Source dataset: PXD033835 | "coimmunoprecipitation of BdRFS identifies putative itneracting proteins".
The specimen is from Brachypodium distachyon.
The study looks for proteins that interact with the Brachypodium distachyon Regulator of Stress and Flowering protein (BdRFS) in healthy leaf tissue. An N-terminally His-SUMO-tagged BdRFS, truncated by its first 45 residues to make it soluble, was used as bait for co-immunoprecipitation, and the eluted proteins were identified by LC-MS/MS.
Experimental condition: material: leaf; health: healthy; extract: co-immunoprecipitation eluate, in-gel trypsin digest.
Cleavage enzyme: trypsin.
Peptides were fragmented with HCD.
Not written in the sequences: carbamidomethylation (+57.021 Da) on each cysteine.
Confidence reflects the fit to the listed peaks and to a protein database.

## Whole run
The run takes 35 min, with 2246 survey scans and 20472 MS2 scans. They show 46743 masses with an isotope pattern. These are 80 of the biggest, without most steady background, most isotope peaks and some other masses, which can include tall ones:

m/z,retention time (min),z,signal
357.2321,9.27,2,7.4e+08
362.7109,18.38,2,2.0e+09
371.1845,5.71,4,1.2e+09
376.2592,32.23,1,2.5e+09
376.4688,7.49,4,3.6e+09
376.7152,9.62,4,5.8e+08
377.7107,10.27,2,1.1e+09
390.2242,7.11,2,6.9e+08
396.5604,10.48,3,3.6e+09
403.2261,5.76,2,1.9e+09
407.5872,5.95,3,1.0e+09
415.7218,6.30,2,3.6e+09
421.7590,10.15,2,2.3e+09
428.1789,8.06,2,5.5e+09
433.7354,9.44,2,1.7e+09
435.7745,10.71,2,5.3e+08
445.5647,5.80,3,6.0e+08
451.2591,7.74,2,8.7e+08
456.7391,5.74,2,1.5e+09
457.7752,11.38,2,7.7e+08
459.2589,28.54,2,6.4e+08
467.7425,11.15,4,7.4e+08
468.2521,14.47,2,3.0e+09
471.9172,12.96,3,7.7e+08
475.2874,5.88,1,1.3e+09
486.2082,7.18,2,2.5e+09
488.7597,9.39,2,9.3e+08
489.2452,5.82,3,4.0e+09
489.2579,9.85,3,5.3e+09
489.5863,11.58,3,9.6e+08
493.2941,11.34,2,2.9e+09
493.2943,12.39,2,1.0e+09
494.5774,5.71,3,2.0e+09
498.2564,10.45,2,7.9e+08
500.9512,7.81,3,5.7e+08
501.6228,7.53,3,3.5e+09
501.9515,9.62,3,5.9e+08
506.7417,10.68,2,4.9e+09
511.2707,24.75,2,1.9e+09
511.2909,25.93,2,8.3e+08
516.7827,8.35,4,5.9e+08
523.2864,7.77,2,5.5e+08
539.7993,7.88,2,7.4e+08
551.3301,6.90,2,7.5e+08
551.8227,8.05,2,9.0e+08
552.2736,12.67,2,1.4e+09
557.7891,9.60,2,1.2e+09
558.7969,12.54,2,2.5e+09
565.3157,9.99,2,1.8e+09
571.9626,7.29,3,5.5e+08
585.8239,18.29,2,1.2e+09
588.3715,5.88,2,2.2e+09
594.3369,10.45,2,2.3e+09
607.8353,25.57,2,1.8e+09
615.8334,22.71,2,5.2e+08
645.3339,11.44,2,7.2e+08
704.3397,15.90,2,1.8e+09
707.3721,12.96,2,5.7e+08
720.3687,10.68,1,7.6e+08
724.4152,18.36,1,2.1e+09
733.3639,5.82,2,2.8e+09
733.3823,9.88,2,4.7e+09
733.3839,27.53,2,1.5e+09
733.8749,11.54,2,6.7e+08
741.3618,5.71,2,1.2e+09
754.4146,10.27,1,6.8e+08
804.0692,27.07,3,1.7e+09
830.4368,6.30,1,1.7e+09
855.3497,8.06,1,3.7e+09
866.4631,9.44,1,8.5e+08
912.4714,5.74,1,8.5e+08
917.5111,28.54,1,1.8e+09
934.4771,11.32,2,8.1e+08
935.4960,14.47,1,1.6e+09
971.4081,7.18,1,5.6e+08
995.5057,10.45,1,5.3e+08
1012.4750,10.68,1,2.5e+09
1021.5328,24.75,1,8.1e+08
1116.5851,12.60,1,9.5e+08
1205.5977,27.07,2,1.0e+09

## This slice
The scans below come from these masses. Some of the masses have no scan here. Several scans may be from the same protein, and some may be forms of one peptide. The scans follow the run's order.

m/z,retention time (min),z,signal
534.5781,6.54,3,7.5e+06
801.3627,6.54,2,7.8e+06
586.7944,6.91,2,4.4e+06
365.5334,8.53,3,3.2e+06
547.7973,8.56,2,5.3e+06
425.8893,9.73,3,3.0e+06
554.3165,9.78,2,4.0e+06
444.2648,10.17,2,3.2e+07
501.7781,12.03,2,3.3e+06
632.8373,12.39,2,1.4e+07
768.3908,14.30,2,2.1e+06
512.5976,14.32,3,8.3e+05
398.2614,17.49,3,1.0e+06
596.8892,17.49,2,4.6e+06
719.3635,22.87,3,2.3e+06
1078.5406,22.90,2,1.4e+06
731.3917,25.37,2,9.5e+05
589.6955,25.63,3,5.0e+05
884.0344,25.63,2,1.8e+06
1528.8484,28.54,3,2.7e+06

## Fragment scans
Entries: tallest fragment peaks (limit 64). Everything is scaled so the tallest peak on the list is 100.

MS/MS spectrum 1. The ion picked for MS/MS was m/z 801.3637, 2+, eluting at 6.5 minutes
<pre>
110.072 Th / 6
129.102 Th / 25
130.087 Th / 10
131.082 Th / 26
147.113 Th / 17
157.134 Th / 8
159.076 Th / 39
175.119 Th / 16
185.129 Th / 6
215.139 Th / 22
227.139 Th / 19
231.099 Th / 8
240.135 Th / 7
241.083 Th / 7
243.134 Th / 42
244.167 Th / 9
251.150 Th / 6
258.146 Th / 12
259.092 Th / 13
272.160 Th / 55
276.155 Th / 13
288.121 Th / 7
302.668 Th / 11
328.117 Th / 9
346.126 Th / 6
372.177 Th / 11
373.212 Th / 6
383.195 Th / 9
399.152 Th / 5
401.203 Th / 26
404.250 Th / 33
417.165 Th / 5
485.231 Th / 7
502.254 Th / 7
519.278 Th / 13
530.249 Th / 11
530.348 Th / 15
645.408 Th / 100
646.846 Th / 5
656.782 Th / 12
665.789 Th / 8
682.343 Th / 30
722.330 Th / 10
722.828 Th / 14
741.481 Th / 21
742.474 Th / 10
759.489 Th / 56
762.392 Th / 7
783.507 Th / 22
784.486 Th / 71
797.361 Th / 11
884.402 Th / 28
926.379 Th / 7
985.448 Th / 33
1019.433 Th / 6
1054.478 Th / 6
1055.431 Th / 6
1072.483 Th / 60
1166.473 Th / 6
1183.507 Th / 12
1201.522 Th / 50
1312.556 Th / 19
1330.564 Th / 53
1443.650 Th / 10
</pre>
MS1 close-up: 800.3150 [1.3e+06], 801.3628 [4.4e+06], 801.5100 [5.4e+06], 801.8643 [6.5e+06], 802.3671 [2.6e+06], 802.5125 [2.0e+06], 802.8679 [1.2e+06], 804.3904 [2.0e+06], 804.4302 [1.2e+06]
Candidate sequences:
1) SAIEESTSDYDKEK (prob. 99%)
Fragment ions:
y1: 147.113
y2: 276.155
y3: 404.250
y4: 519.278
y5: 682.343
y6: 797.361
y7: 884.402
y8: 985.448
y9: 1072.483
y10: 1201.522
y11: 1330.564
y11^2: 665.789
y12: 1443.650
y12^2: 722.330
b2: 159.076
b3: 272.160
b4: 401.203
b5: 530.249
y1-H2O: 129.102
y1-NH3: 130.087
y2-H2O: 258.146
y4-NH3: 502.254
y9-H2O: 1054.478
y10-H2O: 1183.507
y11-H2O: 1312.556
y11-H2O^2: 656.782
b4-H2O: 383.195
a2: 131.082
a3: 244.167
internal AI-CO: 157.134
internal AI: 185.129
internal IE-CO: 215.139
internal EE-CO: 231.099
internal EE-H2O: 241.083
internal IE: 243.134
internal EE: 259.092
internal EES-H2O: 328.117
internal EES: 346.126
internal IEE: 372.177
y12^2 M+1: 722.828

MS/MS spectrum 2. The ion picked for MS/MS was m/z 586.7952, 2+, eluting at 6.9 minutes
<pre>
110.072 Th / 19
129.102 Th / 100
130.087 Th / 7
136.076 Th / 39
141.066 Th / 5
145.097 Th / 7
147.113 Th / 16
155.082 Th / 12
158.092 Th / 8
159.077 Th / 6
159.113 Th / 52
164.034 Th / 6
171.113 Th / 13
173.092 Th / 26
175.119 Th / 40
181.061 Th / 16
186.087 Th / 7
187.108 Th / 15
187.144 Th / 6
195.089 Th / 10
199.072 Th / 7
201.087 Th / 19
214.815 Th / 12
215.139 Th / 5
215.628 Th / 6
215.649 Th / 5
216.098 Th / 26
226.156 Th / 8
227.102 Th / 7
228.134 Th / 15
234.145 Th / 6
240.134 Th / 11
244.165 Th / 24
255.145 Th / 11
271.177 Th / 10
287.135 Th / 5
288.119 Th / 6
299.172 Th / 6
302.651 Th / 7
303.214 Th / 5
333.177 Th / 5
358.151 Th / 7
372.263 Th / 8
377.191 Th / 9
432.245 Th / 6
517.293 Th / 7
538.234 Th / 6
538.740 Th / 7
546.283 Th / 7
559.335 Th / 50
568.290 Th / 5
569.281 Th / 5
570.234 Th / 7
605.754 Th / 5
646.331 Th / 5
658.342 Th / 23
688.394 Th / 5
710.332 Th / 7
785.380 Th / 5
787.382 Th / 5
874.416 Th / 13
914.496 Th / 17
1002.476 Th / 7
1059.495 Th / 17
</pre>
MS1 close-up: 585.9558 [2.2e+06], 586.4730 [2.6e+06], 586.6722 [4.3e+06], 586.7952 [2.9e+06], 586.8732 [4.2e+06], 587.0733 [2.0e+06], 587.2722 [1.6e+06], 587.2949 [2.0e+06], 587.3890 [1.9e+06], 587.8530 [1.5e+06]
Candidate sequences:
1) IGGASEPEVGEK (prob. 99%)
Fragment ions:
y1: 147.113
y3: 333.177
y4: 432.245
y6: 658.342
y7: 787.382
y8: 874.416
y10: 1002.476
y11: 1059.495
b2: 171.113
b3: 228.134
b4: 299.172
y1-H2O: 129.102
y1-NH3: 130.087
a4: 271.177

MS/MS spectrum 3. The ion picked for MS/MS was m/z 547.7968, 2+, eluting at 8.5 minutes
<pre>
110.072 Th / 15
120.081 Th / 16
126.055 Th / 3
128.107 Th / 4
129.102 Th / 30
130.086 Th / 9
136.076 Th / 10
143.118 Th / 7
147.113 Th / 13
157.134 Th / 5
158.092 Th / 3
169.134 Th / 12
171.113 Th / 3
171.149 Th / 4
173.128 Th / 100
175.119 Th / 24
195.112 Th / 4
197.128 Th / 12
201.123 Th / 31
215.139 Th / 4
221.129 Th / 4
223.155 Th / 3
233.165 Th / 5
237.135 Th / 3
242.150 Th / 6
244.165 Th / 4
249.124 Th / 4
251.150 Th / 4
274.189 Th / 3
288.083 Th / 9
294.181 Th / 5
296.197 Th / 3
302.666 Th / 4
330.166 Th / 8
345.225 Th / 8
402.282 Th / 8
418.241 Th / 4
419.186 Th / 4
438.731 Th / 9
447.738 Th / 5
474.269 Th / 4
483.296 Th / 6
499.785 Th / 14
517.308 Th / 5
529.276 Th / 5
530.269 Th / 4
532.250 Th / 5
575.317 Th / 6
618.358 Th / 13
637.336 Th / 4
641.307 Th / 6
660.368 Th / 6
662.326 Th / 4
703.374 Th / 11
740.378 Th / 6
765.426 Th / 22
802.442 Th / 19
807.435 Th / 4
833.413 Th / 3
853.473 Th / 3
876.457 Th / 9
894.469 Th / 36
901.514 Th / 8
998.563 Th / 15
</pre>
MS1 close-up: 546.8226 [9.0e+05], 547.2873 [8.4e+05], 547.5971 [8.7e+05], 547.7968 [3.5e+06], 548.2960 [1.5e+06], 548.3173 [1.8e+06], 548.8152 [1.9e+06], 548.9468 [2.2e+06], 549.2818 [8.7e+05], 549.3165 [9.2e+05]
Candidate sequences:
1) SIEFTDRVK (prob. 99%)
Fragment ions:
y1: 147.113
y3: 402.282
y4: 517.308
y5: 618.358
y6: 765.426
y7: 894.469
y7^2: 447.738
b2: 201.123
b3: 330.166
y1-H2O: 129.102
y1-NH3: 130.086
y7-H2O: 876.457
y7-H2O^2: 438.731
a2: 173.128
internal FT-CO: 221.129
internal FT: 249.124
immonium F: 120.081

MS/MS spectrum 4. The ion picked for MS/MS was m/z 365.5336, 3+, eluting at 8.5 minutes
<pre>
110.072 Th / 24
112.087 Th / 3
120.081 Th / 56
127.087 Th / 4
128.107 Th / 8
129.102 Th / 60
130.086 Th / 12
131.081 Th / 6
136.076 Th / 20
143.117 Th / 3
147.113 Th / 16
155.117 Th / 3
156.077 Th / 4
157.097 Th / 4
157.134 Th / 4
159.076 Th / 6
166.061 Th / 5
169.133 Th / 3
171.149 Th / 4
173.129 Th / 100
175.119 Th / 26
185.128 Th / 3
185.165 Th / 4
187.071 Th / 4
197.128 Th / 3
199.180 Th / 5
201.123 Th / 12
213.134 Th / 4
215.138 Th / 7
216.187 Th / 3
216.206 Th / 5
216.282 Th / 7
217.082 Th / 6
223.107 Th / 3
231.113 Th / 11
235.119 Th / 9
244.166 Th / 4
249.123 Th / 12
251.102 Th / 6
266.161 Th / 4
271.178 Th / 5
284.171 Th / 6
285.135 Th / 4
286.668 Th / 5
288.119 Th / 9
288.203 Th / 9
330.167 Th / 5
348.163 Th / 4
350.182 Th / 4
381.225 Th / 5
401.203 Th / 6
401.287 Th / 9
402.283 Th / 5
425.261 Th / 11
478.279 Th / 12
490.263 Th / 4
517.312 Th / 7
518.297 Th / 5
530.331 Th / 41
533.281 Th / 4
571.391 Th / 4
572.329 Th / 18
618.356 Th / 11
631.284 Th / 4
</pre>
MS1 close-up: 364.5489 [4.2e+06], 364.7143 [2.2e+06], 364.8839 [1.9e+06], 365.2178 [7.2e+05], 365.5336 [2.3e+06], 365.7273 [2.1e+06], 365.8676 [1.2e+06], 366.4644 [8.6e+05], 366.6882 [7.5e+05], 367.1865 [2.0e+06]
Same neutral mass as scan 3, at another charge and at about the same time. Shared peaks include that scan's b2, b3, y1, y3, y4 and y5.
Candidate sequences:
1) SIEFTDRVK (prob. 98%)
Fragment ions:
y1: 147.113
y3: 402.283
y4: 517.312
y5: 618.356
b2: 201.123
b3: 330.167
y1-H2O: 129.102
y1-NH3: 130.086
a2: 173.129
immonium R-NH3: 112.087
immonium F: 120.081

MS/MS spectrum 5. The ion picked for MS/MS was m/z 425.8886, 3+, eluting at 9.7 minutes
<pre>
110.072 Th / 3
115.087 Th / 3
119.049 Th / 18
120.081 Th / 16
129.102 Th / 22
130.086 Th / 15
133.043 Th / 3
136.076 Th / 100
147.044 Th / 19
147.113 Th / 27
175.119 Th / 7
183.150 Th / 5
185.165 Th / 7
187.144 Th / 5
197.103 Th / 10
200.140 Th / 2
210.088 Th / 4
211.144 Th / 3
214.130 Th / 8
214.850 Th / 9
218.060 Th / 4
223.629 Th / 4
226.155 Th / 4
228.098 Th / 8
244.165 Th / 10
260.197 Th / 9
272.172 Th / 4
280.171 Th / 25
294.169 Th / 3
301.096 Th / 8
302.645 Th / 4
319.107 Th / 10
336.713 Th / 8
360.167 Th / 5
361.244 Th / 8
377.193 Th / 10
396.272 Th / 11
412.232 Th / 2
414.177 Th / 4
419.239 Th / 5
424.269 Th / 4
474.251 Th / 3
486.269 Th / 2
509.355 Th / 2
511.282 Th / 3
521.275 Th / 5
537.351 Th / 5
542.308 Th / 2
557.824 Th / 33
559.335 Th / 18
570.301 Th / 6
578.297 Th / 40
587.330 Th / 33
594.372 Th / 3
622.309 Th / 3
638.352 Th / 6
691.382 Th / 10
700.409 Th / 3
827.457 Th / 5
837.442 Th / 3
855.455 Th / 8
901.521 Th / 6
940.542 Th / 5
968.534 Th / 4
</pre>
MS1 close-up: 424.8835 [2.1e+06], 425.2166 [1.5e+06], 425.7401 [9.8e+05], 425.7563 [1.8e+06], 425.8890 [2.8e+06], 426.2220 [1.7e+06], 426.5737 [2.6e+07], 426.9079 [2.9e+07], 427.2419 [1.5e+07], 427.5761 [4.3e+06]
Candidate sequences:
1) RMSVIIGCPDK (prob. 40%)
Fragment ions:
y1: 147.113
b4: 474.251
b5: 587.330
b5^2: 294.169
b6: 700.409
y1-H2O: 129.102
y1-NH3: 130.086
b5-NH3: 570.301
a5: 559.335
immonium C(cam): 133.043

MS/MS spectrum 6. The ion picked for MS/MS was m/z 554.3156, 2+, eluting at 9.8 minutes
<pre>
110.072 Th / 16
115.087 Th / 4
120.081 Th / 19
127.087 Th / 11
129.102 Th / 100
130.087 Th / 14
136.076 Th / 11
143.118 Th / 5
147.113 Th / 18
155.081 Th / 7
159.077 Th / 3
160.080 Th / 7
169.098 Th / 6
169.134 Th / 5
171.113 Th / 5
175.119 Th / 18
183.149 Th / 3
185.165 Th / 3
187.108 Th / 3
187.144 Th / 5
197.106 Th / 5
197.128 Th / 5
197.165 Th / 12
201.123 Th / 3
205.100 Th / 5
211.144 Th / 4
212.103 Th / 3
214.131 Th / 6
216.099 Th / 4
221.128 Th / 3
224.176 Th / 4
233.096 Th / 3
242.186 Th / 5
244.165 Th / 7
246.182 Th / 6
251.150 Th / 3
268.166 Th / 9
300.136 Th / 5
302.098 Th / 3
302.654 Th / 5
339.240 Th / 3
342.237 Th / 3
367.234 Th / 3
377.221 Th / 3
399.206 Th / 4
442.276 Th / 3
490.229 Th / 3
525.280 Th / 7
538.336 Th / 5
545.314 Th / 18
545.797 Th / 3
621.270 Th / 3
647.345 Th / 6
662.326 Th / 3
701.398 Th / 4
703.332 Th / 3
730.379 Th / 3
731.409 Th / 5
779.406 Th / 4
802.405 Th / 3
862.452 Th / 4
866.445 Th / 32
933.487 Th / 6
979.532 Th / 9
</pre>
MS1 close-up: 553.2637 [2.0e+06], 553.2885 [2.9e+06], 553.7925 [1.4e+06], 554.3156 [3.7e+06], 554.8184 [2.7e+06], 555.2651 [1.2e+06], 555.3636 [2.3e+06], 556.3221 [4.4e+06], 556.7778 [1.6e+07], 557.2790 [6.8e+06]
Candidate sequences:
1) KISSFPAMVK (prob. 99%)
Fragment ions:
y1: 147.113
y2: 246.182
y3: 377.221
y5: 545.314
y7: 779.406
y8: 866.445
y9: 979.532
b2: 242.186
b7: 731.409
b8: 862.452
y1-H2O: 129.102
y1-NH3: 130.087
b2-H2O: 224.176
precursor-NH3^2: 545.797
internal PAM: 300.136
internal PAMV: 399.206
immonium F: 120.081

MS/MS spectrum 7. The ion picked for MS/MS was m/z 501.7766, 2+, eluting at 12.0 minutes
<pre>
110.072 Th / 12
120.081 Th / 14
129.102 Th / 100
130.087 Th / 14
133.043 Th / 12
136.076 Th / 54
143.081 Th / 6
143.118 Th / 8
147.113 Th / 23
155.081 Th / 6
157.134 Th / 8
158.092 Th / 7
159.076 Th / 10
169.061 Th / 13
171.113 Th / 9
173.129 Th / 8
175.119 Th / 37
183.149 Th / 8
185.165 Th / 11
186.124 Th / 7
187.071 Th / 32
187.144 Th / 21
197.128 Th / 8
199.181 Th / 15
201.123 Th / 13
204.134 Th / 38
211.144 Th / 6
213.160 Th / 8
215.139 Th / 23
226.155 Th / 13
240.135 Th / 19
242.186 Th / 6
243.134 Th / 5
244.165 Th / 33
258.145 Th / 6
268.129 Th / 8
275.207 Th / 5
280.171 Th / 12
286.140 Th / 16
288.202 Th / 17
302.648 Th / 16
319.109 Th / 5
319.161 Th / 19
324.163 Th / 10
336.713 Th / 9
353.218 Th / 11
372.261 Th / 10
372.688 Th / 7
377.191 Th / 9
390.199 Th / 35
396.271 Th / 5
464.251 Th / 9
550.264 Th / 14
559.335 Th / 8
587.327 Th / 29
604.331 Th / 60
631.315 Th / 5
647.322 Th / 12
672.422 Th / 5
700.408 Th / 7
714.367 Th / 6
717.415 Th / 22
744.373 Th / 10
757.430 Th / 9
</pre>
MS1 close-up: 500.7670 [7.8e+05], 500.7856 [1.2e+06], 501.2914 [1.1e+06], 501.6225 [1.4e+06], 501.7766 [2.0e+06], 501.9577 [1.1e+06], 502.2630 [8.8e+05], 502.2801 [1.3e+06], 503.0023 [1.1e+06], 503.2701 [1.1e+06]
Candidate sequences:
1) EGVITIADGK (prob. 99%)
Fragment ions:
y1: 147.113
y2: 204.134
y3: 319.161
y4: 390.199
y6: 604.331
y7: 717.415
b2: 187.071
b3: 286.140
y1-H2O: 129.102
y1-NH3: 130.087
y2-H2O: 186.124
b2-H2O: 169.061
b3-H2O: 268.129
a2: 159.076
a3: 258.145

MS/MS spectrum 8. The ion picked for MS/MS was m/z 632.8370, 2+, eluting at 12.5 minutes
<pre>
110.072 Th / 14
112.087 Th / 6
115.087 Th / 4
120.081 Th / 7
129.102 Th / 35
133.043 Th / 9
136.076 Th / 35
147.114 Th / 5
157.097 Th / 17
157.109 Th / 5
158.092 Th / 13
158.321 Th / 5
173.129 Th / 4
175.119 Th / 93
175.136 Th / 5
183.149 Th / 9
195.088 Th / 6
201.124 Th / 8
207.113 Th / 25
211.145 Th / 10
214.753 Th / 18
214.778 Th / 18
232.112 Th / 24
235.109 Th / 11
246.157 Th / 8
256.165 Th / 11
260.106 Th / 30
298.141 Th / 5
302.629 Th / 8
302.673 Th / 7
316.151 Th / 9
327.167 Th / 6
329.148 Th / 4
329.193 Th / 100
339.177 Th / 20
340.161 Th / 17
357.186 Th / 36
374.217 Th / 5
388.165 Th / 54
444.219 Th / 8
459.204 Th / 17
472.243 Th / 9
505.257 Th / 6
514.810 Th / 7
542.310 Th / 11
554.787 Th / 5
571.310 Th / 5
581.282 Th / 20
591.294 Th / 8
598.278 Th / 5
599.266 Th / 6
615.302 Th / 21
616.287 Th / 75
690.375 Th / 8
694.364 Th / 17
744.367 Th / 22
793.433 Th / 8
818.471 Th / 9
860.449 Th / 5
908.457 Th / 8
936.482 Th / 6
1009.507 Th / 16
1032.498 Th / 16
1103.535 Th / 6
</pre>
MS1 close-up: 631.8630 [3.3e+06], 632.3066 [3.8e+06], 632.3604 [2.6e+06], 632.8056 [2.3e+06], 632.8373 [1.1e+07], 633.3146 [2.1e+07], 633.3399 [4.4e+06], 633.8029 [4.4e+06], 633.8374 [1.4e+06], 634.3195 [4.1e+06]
Candidate sequences:
1) GVVTDVIHDPGR (prob. 99%)
Fragment ions:
y1: 175.119
y3: 329.193
y4: 444.219
y5: 581.282
y6: 694.364
y7: 793.433
y8: 908.457
y9: 1009.507
y9^2: 505.257
y10^2: 554.787
b2: 157.097
b3: 256.165
b5: 472.243
b6: 571.310
b9: 936.482
y1-H2O: 157.109
y1-NH3: 158.092
y6-NH3^2: 339.177
a2: 129.102
internal VT-CO: 173.129
internal VT: 201.124
internal VTD-H2O: 298.141
internal VTD: 316.151
immonium H: 110.072
immonium R-NH3: 112.087

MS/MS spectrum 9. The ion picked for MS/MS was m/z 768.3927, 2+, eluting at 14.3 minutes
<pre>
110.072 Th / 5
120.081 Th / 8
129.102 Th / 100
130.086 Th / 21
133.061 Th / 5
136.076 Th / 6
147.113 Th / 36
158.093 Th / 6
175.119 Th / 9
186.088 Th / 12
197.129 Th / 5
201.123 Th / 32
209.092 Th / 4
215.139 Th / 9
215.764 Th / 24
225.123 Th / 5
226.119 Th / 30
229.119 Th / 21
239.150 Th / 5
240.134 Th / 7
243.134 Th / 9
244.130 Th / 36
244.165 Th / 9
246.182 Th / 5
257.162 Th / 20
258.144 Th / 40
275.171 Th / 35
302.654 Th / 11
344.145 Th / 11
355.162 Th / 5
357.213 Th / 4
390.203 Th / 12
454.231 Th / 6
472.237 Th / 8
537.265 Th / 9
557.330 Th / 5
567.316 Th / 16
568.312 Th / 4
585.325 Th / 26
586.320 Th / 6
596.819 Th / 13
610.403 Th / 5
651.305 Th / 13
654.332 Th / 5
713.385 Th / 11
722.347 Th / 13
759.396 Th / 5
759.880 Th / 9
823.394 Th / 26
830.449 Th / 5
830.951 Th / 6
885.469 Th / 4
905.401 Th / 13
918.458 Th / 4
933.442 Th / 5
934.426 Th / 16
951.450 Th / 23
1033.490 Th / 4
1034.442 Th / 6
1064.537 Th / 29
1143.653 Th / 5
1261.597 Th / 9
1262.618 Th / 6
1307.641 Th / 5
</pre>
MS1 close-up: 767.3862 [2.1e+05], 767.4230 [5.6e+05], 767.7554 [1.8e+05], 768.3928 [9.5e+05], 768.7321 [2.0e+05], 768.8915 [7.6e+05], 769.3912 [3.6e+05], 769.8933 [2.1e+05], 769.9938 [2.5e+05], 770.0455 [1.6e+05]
Candidate sequences:
1) DLDKLQTANFDQK (prob. 99%)
Fragment ions:
y1: 147.113
y2: 275.171
y3: 390.203
y4: 537.265
y5: 651.305
y6: 722.347
y7: 823.394
y8: 951.450
y9: 1064.537
y10^2: 596.819
y11: 1307.641
y11^2: 654.332
b2: 229.119
b3: 344.145
b4: 472.237
b5: 585.325
b6: 713.385
b8: 885.469
b11: 1261.597
y1-H2O: 129.102
y1-NH3: 130.086
y2-H2O: 257.162
y2-NH3: 258.144
y8-H2O: 933.442
y8-NH3: 934.426
b4-H2O: 454.231
b5-H2O: 567.316
a2: 201.123
a5: 557.330
precursor-NH3^2: 759.880
internal AN-CO: 158.093
internal AN: 186.088
internal DK: 244.130
internal LDK: 357.213
immonium F: 120.081

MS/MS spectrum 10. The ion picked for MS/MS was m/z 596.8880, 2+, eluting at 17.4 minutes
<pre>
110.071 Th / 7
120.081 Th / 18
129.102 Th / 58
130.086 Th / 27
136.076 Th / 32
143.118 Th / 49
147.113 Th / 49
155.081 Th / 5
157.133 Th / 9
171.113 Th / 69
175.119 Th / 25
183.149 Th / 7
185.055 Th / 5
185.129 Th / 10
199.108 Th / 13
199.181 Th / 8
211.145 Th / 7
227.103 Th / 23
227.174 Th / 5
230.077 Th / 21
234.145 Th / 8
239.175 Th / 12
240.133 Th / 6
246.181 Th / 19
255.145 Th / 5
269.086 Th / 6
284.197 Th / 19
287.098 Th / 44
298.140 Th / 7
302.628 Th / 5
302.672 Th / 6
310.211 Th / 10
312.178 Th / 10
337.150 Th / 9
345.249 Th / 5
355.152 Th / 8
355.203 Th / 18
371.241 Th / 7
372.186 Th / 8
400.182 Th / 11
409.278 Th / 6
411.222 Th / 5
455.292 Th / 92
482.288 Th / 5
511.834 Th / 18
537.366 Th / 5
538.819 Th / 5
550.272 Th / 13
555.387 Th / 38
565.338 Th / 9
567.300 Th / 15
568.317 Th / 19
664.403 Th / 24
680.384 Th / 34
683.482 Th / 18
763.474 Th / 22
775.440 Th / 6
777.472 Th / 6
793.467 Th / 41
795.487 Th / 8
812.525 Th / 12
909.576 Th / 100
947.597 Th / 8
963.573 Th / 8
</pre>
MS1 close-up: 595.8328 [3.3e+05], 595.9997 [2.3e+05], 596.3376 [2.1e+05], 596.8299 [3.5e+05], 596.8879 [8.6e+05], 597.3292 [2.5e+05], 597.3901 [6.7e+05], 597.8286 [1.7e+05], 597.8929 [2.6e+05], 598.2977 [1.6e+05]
Candidate sequences:
1) GLLPEKPIVVK (prob. 99%)
Fragment ions:
y1: 147.113
y2: 246.181
y3: 345.249
y5: 555.387
y6: 683.482
y7: 812.525
y8: 909.576
y8^2: 455.292
y9^2: 511.834
b2: 171.113
b3: 284.197
b9: 947.597
y1-H2O: 129.102
y1-NH3: 130.086
a2: 143.118
internal LP-CO: 183.149
internal PE-CO: 199.108
internal LL-CO: 199.181
internal LP: 211.145
internal PE: 227.103
internal LL: 227.174
internal PIV: 310.211
internal PIVV: 409.278
internal PEKPI: 565.338
internal PEKPIV: 664.403

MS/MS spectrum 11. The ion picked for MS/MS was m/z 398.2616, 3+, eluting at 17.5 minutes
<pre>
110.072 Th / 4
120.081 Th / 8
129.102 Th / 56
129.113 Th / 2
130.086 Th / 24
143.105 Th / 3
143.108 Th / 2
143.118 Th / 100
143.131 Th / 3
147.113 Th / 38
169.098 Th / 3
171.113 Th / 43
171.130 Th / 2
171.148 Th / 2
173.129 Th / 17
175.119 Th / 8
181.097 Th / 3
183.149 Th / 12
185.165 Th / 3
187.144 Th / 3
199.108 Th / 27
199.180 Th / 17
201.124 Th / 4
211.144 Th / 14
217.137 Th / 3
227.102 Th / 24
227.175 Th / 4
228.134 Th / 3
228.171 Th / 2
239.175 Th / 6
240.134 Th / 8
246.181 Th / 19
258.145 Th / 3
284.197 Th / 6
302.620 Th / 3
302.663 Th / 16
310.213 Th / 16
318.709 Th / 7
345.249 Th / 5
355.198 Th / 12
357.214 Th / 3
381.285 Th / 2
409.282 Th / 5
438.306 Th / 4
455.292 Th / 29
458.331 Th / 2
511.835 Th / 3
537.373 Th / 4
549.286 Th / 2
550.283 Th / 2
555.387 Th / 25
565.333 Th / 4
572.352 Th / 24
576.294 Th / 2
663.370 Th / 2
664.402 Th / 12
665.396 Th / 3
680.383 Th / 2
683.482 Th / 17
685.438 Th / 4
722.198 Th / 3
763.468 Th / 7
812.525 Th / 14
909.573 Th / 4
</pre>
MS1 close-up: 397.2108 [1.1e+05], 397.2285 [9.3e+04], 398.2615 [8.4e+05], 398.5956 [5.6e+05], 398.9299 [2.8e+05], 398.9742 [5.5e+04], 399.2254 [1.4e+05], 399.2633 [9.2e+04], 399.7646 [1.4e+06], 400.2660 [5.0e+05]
Same neutral mass as scan 10, in a different charge state and at about the same time. Recurring here: that scan's y2, y3, y5, y6, y7, y8, y8^2 and y9^2.
Candidate sequences:
1) GLLPEKPIVVK (prob. 99%)
Fragment ions:
y1: 147.113
y2: 246.181
y3: 345.249
y3^2: 173.129
y4: 458.331
y5: 555.387
y6: 683.482
y7: 812.525
y8: 909.573
y8^2: 455.292
y9^2: 511.835
b2: 171.113
b3: 284.197
y1-H2O: 129.102
y1-NH3: 130.086
y2-H2O: 228.171
a2: 143.118
internal LP-CO: 183.149
internal PE-CO: 199.108
internal LL-CO: 199.180
internal LP: 211.144
internal PE: 227.102
internal LL: 227.175
internal EK-H2O: 240.134
internal EK: 258.145
internal PIV: 310.213
internal PEK: 355.198
internal PIVV: 409.282
internal KPIV: 438.306
internal PEKPI: 565.333
internal PEKPIV: 664.402

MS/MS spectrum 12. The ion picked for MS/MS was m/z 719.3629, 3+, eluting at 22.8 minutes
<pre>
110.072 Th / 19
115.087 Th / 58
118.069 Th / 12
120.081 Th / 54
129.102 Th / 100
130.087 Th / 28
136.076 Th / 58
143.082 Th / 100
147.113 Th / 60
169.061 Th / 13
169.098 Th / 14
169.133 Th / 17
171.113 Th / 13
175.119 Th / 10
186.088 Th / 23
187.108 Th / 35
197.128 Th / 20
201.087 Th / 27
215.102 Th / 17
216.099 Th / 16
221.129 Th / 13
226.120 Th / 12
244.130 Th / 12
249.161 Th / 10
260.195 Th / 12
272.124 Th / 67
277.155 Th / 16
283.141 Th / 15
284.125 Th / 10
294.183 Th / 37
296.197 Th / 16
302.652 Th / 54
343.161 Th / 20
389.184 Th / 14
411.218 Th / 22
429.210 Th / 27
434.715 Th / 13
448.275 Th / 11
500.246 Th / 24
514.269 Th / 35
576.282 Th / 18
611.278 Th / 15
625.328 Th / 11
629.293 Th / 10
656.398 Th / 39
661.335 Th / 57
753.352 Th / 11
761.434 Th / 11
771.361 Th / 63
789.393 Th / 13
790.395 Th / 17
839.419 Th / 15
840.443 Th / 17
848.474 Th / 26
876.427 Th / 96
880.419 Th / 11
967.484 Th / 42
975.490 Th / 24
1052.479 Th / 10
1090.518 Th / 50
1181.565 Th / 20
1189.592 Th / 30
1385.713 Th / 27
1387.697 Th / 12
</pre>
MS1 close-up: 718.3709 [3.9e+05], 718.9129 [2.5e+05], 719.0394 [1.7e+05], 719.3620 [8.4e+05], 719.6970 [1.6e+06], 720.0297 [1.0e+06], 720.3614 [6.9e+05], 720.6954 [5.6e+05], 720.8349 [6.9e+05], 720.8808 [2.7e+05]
Candidate sequences:
1) AAEAGGDKAPVVDVSQFGYFK (prob. 99%)
Fragment ions:
y1: 147.113
y2: 294.183
y4: 514.269
y5: 661.335
y6: 789.393
y7: 876.427
y8: 975.490
y9: 1090.518
y10: 1189.592
y12: 1385.713
b2: 143.082
b3: 272.124
b4: 343.161
b9: 771.361
b10^2: 434.715
b11: 967.484
y1-H2O: 129.102
y1-NH3: 130.087
y2-NH3: 277.155
b9-H2O: 753.352
a2: 115.087
a3: 244.130
internal AP: 169.098
internal PV-CO: 169.133
internal AGG: 186.088
internal VS: 187.108
internal PV: 197.128
internal AE: 201.087
internal VD: 215.102
internal SQ: 216.099
internal PVV: 296.197
immonium F: 120.081
immonium Y: 136.076

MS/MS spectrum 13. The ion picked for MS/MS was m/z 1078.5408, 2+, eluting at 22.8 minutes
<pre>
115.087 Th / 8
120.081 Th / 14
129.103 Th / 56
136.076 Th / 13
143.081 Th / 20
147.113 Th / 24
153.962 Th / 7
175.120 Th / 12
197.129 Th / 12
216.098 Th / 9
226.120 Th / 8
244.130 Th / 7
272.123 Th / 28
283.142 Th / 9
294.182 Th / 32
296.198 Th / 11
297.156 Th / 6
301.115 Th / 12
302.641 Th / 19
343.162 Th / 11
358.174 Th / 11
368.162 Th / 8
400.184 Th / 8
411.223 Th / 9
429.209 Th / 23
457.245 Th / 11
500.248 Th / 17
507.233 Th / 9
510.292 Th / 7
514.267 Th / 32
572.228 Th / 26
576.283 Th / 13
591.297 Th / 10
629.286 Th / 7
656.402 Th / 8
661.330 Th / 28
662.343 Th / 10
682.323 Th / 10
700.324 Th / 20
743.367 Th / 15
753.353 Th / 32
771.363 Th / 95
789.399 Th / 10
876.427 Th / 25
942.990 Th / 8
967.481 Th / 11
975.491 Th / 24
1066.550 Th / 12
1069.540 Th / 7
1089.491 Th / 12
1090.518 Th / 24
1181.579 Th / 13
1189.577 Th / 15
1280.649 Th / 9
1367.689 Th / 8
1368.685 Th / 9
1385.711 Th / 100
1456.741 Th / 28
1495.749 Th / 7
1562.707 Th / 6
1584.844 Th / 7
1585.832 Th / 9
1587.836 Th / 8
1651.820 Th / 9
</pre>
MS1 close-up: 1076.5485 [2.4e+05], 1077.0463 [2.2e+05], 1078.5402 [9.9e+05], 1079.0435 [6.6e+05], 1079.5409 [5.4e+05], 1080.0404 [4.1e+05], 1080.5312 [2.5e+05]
The same neutral mass as scan 12, in a different charge state and at about the same time. Shared peaks include that scan's y4, y5, y6, y7, y8, y9, y10 and y12.
Candidate sequences:
1) AAEAGGDKAPVVDVSQFGYFK (prob. 99%)
Fragment ions:
y1: 147.113
y2: 294.182
y3: 457.245
y4: 514.267
y5: 661.330
y6: 789.399
y7: 876.427
y8: 975.491
y9: 1090.518
y10: 1189.577
y12: 1385.711
y13: 1456.741
y14: 1584.844
y18^2: 942.990
b2: 143.081
b3: 272.123
b4: 343.162
b5: 400.184
b7: 572.228
b8: 700.324
b9: 771.363
b11: 967.481
b12: 1066.550
b13: 1181.579
b13^2: 591.297
b14: 1280.649
b15: 1367.689
b16: 1495.749
y1-H2O: 129.103
y12-NH3: 1368.685
b8-H2O: 682.323
b9-H2O: 753.353
a2: 115.087
a3: 244.130
a9: 743.367
precursor-H2O^2: 1069.540
internal PV: 197.129
internal SQ: 216.098
internal PVV: 296.198
internal AGGD: 301.115
internal GGDK: 358.174
internal FGY: 368.162
internal PVVD: 411.223
internal PVVDV: 510.292
immonium F: 120.081
immonium Y: 136.076

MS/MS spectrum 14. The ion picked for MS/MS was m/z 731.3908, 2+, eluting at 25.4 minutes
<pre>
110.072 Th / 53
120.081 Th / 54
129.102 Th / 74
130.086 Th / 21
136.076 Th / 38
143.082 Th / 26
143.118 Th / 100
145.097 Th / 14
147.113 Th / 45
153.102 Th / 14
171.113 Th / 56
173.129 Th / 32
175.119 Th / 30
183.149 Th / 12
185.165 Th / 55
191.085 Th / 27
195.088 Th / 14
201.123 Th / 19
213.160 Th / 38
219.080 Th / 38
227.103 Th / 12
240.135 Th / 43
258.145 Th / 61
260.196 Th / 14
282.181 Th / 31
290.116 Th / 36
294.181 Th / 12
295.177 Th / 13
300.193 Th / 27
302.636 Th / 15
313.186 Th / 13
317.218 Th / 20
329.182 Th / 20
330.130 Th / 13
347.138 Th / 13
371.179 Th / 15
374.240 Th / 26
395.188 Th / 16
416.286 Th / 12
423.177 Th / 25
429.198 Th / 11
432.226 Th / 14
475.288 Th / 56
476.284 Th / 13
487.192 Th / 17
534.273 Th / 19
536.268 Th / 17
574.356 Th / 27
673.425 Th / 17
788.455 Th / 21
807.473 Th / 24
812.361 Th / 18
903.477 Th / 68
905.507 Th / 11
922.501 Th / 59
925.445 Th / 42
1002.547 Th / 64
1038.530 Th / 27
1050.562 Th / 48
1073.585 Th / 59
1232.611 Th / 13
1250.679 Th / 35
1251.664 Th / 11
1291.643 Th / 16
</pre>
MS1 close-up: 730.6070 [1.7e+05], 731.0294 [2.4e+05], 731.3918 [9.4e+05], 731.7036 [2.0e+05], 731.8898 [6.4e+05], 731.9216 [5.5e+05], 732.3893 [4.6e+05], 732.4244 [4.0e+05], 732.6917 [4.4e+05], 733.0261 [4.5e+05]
Candidate sequences:
1) GISMAVDDVVTNLK (prob. 99%)
Fragment ions:
y1: 147.113
y2: 260.196
y3: 374.240
y4: 475.288
y5: 574.356
y6: 673.425
y7: 788.455
y8: 903.477
y9: 1002.547
y10: 1073.585
b2: 171.113
b3: 258.145
y1-H2O: 129.102
y1-NH3: 130.086
b2-H2O: 153.102
b3-H2O: 240.135
b4-H2O: 371.179
a2: 143.118
internal VVT-H2O: 282.181
internal SMA: 290.116
internal VVT: 300.193
internal TNL: 329.182
internal VDD: 330.130
internal VDDV: 429.198

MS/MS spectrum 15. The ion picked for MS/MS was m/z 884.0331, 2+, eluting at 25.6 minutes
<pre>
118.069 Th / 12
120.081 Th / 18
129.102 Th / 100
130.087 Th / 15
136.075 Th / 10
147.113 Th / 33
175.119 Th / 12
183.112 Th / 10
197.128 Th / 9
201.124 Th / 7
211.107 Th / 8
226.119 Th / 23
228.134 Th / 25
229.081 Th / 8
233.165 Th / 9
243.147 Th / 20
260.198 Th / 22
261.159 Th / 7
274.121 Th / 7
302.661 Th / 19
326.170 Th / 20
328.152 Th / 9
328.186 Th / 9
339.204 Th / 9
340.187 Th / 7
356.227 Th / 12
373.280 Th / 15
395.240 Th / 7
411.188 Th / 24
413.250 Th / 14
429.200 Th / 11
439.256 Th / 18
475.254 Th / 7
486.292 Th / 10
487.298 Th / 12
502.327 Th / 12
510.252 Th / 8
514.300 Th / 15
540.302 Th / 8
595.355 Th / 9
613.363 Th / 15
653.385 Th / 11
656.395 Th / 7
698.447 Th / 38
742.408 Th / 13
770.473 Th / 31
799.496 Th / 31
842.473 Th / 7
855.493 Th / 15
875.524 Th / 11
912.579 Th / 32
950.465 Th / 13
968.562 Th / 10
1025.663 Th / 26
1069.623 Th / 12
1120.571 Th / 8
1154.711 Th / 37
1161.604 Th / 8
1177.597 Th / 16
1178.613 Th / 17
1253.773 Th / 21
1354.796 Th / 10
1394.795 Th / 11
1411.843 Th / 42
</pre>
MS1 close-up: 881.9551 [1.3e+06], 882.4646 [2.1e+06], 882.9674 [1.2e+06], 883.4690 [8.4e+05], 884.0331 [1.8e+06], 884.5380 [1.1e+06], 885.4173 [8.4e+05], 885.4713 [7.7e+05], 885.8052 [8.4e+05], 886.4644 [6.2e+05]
Candidate sequences:
1) INKGTVEIITPVELIK (prob. 99%)
Fragment ions:
y1: 147.113
y2: 260.198
y3: 373.280
y4: 502.327
y6: 698.447
y7: 799.496
y8: 912.579
y9: 1025.663
y10: 1154.711
y11: 1253.773
y13: 1411.843
y14^2: 770.473
b2: 228.134
b3: 356.227
b4: 413.250
b5: 514.300
b6: 613.363
b7: 742.408
b8: 855.493
b9: 968.562
b10: 1069.623
b13: 1394.795
y1-H2O: 129.102
y1-NH3: 130.087
b2-NH3: 211.107
b3-NH3: 339.204
b4-H2O: 395.240
b6-H2O: 595.355
precursor-NH3^2: 875.524
internal TV-H2O: 183.112
internal PV: 197.128
internal TV: 201.124
internal NK: 243.147
internal PVE: 326.170
internal PVEL: 439.256

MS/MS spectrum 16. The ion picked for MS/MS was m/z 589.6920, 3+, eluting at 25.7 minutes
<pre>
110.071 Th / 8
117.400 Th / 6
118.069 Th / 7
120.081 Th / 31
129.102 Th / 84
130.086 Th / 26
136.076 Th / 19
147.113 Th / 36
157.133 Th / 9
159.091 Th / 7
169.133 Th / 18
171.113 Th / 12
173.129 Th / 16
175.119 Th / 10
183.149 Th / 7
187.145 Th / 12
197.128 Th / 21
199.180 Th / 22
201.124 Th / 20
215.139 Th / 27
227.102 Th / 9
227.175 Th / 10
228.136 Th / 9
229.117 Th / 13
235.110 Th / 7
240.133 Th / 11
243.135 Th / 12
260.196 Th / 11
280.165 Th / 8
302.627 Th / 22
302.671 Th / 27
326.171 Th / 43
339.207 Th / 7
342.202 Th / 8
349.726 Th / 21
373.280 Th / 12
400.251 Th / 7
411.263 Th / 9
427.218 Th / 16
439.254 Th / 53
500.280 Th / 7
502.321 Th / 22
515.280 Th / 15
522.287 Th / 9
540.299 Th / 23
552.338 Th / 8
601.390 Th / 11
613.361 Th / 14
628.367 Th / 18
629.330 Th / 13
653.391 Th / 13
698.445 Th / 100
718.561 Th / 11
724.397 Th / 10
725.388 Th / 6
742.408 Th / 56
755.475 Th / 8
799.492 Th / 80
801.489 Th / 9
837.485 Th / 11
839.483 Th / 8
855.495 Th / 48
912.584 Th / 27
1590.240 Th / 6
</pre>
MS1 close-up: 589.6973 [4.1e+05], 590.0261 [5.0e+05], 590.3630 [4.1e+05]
The same neutral mass as scan 15, at another charge and at about the same time. Shared peaks include that scan's b8, y1, y2, y3, y4, y6, y7 and y8.
Candidate sequences:
1) INKGTVEIITPVELIK (prob. 99%)
Fragment ions:
y1: 147.113
y2: 260.196
y3: 373.280
y3^2: 187.145
y4: 502.321
y5: 601.390
y6: 698.445
y6^2: 349.726
y7: 799.492
y7^2: 400.251
y8: 912.584
b2: 228.136
b6: 613.361
b7: 742.408
b8: 855.495
y1-H2O: 129.102
y1-NH3: 130.086
b3-NH3: 339.207
b7-H2O: 724.397
b7-NH3: 725.388
b8-H2O: 837.485
internal PV-CO: 169.133
internal TV-CO: 173.129
internal PV: 197.128
internal II-CO: 199.180
internal TV: 201.124
internal IT: 215.139
internal II: 227.175
internal VE: 229.117
internal EI: 243.135
internal PVE: 326.171
internal VEI: 342.202
internal ITPV: 411.263
internal TPVE: 427.218
internal PVEL: 439.254
internal PVELI: 552.338

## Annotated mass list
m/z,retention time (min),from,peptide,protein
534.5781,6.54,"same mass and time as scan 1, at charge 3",SAIEESTSDYDKEK,Uncharacterized protein (I1H9V2)
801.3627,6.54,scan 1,SAIEESTSDYDKEK,Uncharacterized protein (I1H9V2)
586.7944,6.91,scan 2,IGGASEPEVGEK,Uncharacterized protein (I1H9V2)
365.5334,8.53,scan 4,SIEFTDRVK,Uncharacterized protein (I1H9V2)
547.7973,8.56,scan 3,SIEFTDRVK,Uncharacterized protein (I1H9V2)
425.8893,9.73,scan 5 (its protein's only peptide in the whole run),RMSVIIGCPDK (only a guess),"Phospholipid-transporting ATPase (I1H5X8), if the peptide is right (rests on one peptide)"
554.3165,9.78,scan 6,KISSFPAMVK,Uncharacterized protein (I1H9V2)
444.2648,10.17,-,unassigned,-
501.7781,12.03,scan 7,EGVITIADGK,Uncharacterized protein (I1H9V2)
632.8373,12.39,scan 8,GVVTDVIHDPGR,Uncharacterized protein (I1IHC0)
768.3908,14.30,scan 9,DLDKLQTANFDQK,Uncharacterized protein (I1H9V2)
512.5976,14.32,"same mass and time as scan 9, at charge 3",DLDKLQTANFDQK,Uncharacterized protein (I1H9V2)
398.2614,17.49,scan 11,GLLPEKPIVVK,Large ribosomal subunit protein uL15/eL18 domain-containing protein (I1GSF2)
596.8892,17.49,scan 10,GLLPEKPIVVK,Large ribosomal subunit protein uL15/eL18 domain-containing protein (I1GSF2)
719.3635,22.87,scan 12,AAEAGGDKAPVVDVSQFGYFK,Large ribosomal subunit protein uL15/eL18 domain-containing protein (I1GSF2)
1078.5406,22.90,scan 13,AAEAGGDKAPVVDVSQFGYFK,Large ribosomal subunit protein uL15/eL18 domain-containing protein (I1GSF2)
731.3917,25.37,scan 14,GISMAVDDVVTNLK,a variant or close relative of Uncharacterized protein (I1H9V2)
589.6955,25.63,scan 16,INKGTVEIITPVELIK,60S acidic ribosomal protein P0 (I1I0P9)
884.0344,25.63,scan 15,INKGTVEIITPVELIK,60S acidic ribosomal protein P0 (I1I0P9)
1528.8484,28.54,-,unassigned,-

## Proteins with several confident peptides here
- Scans 1, 2, 3, 4, 6, 7, 9 and 14: 7 peptides of Uncharacterized protein (LOC100833521, I1H9V2) or of its close relatives.
- Scans 10, 11, 12 and 13: 2 peptides of Large ribosomal subunit protein uL15/eL18 domain-containing protein (LOC100830392, I1GSF2). These scans cover residues 87-107 and 112-122 of its 145 residues.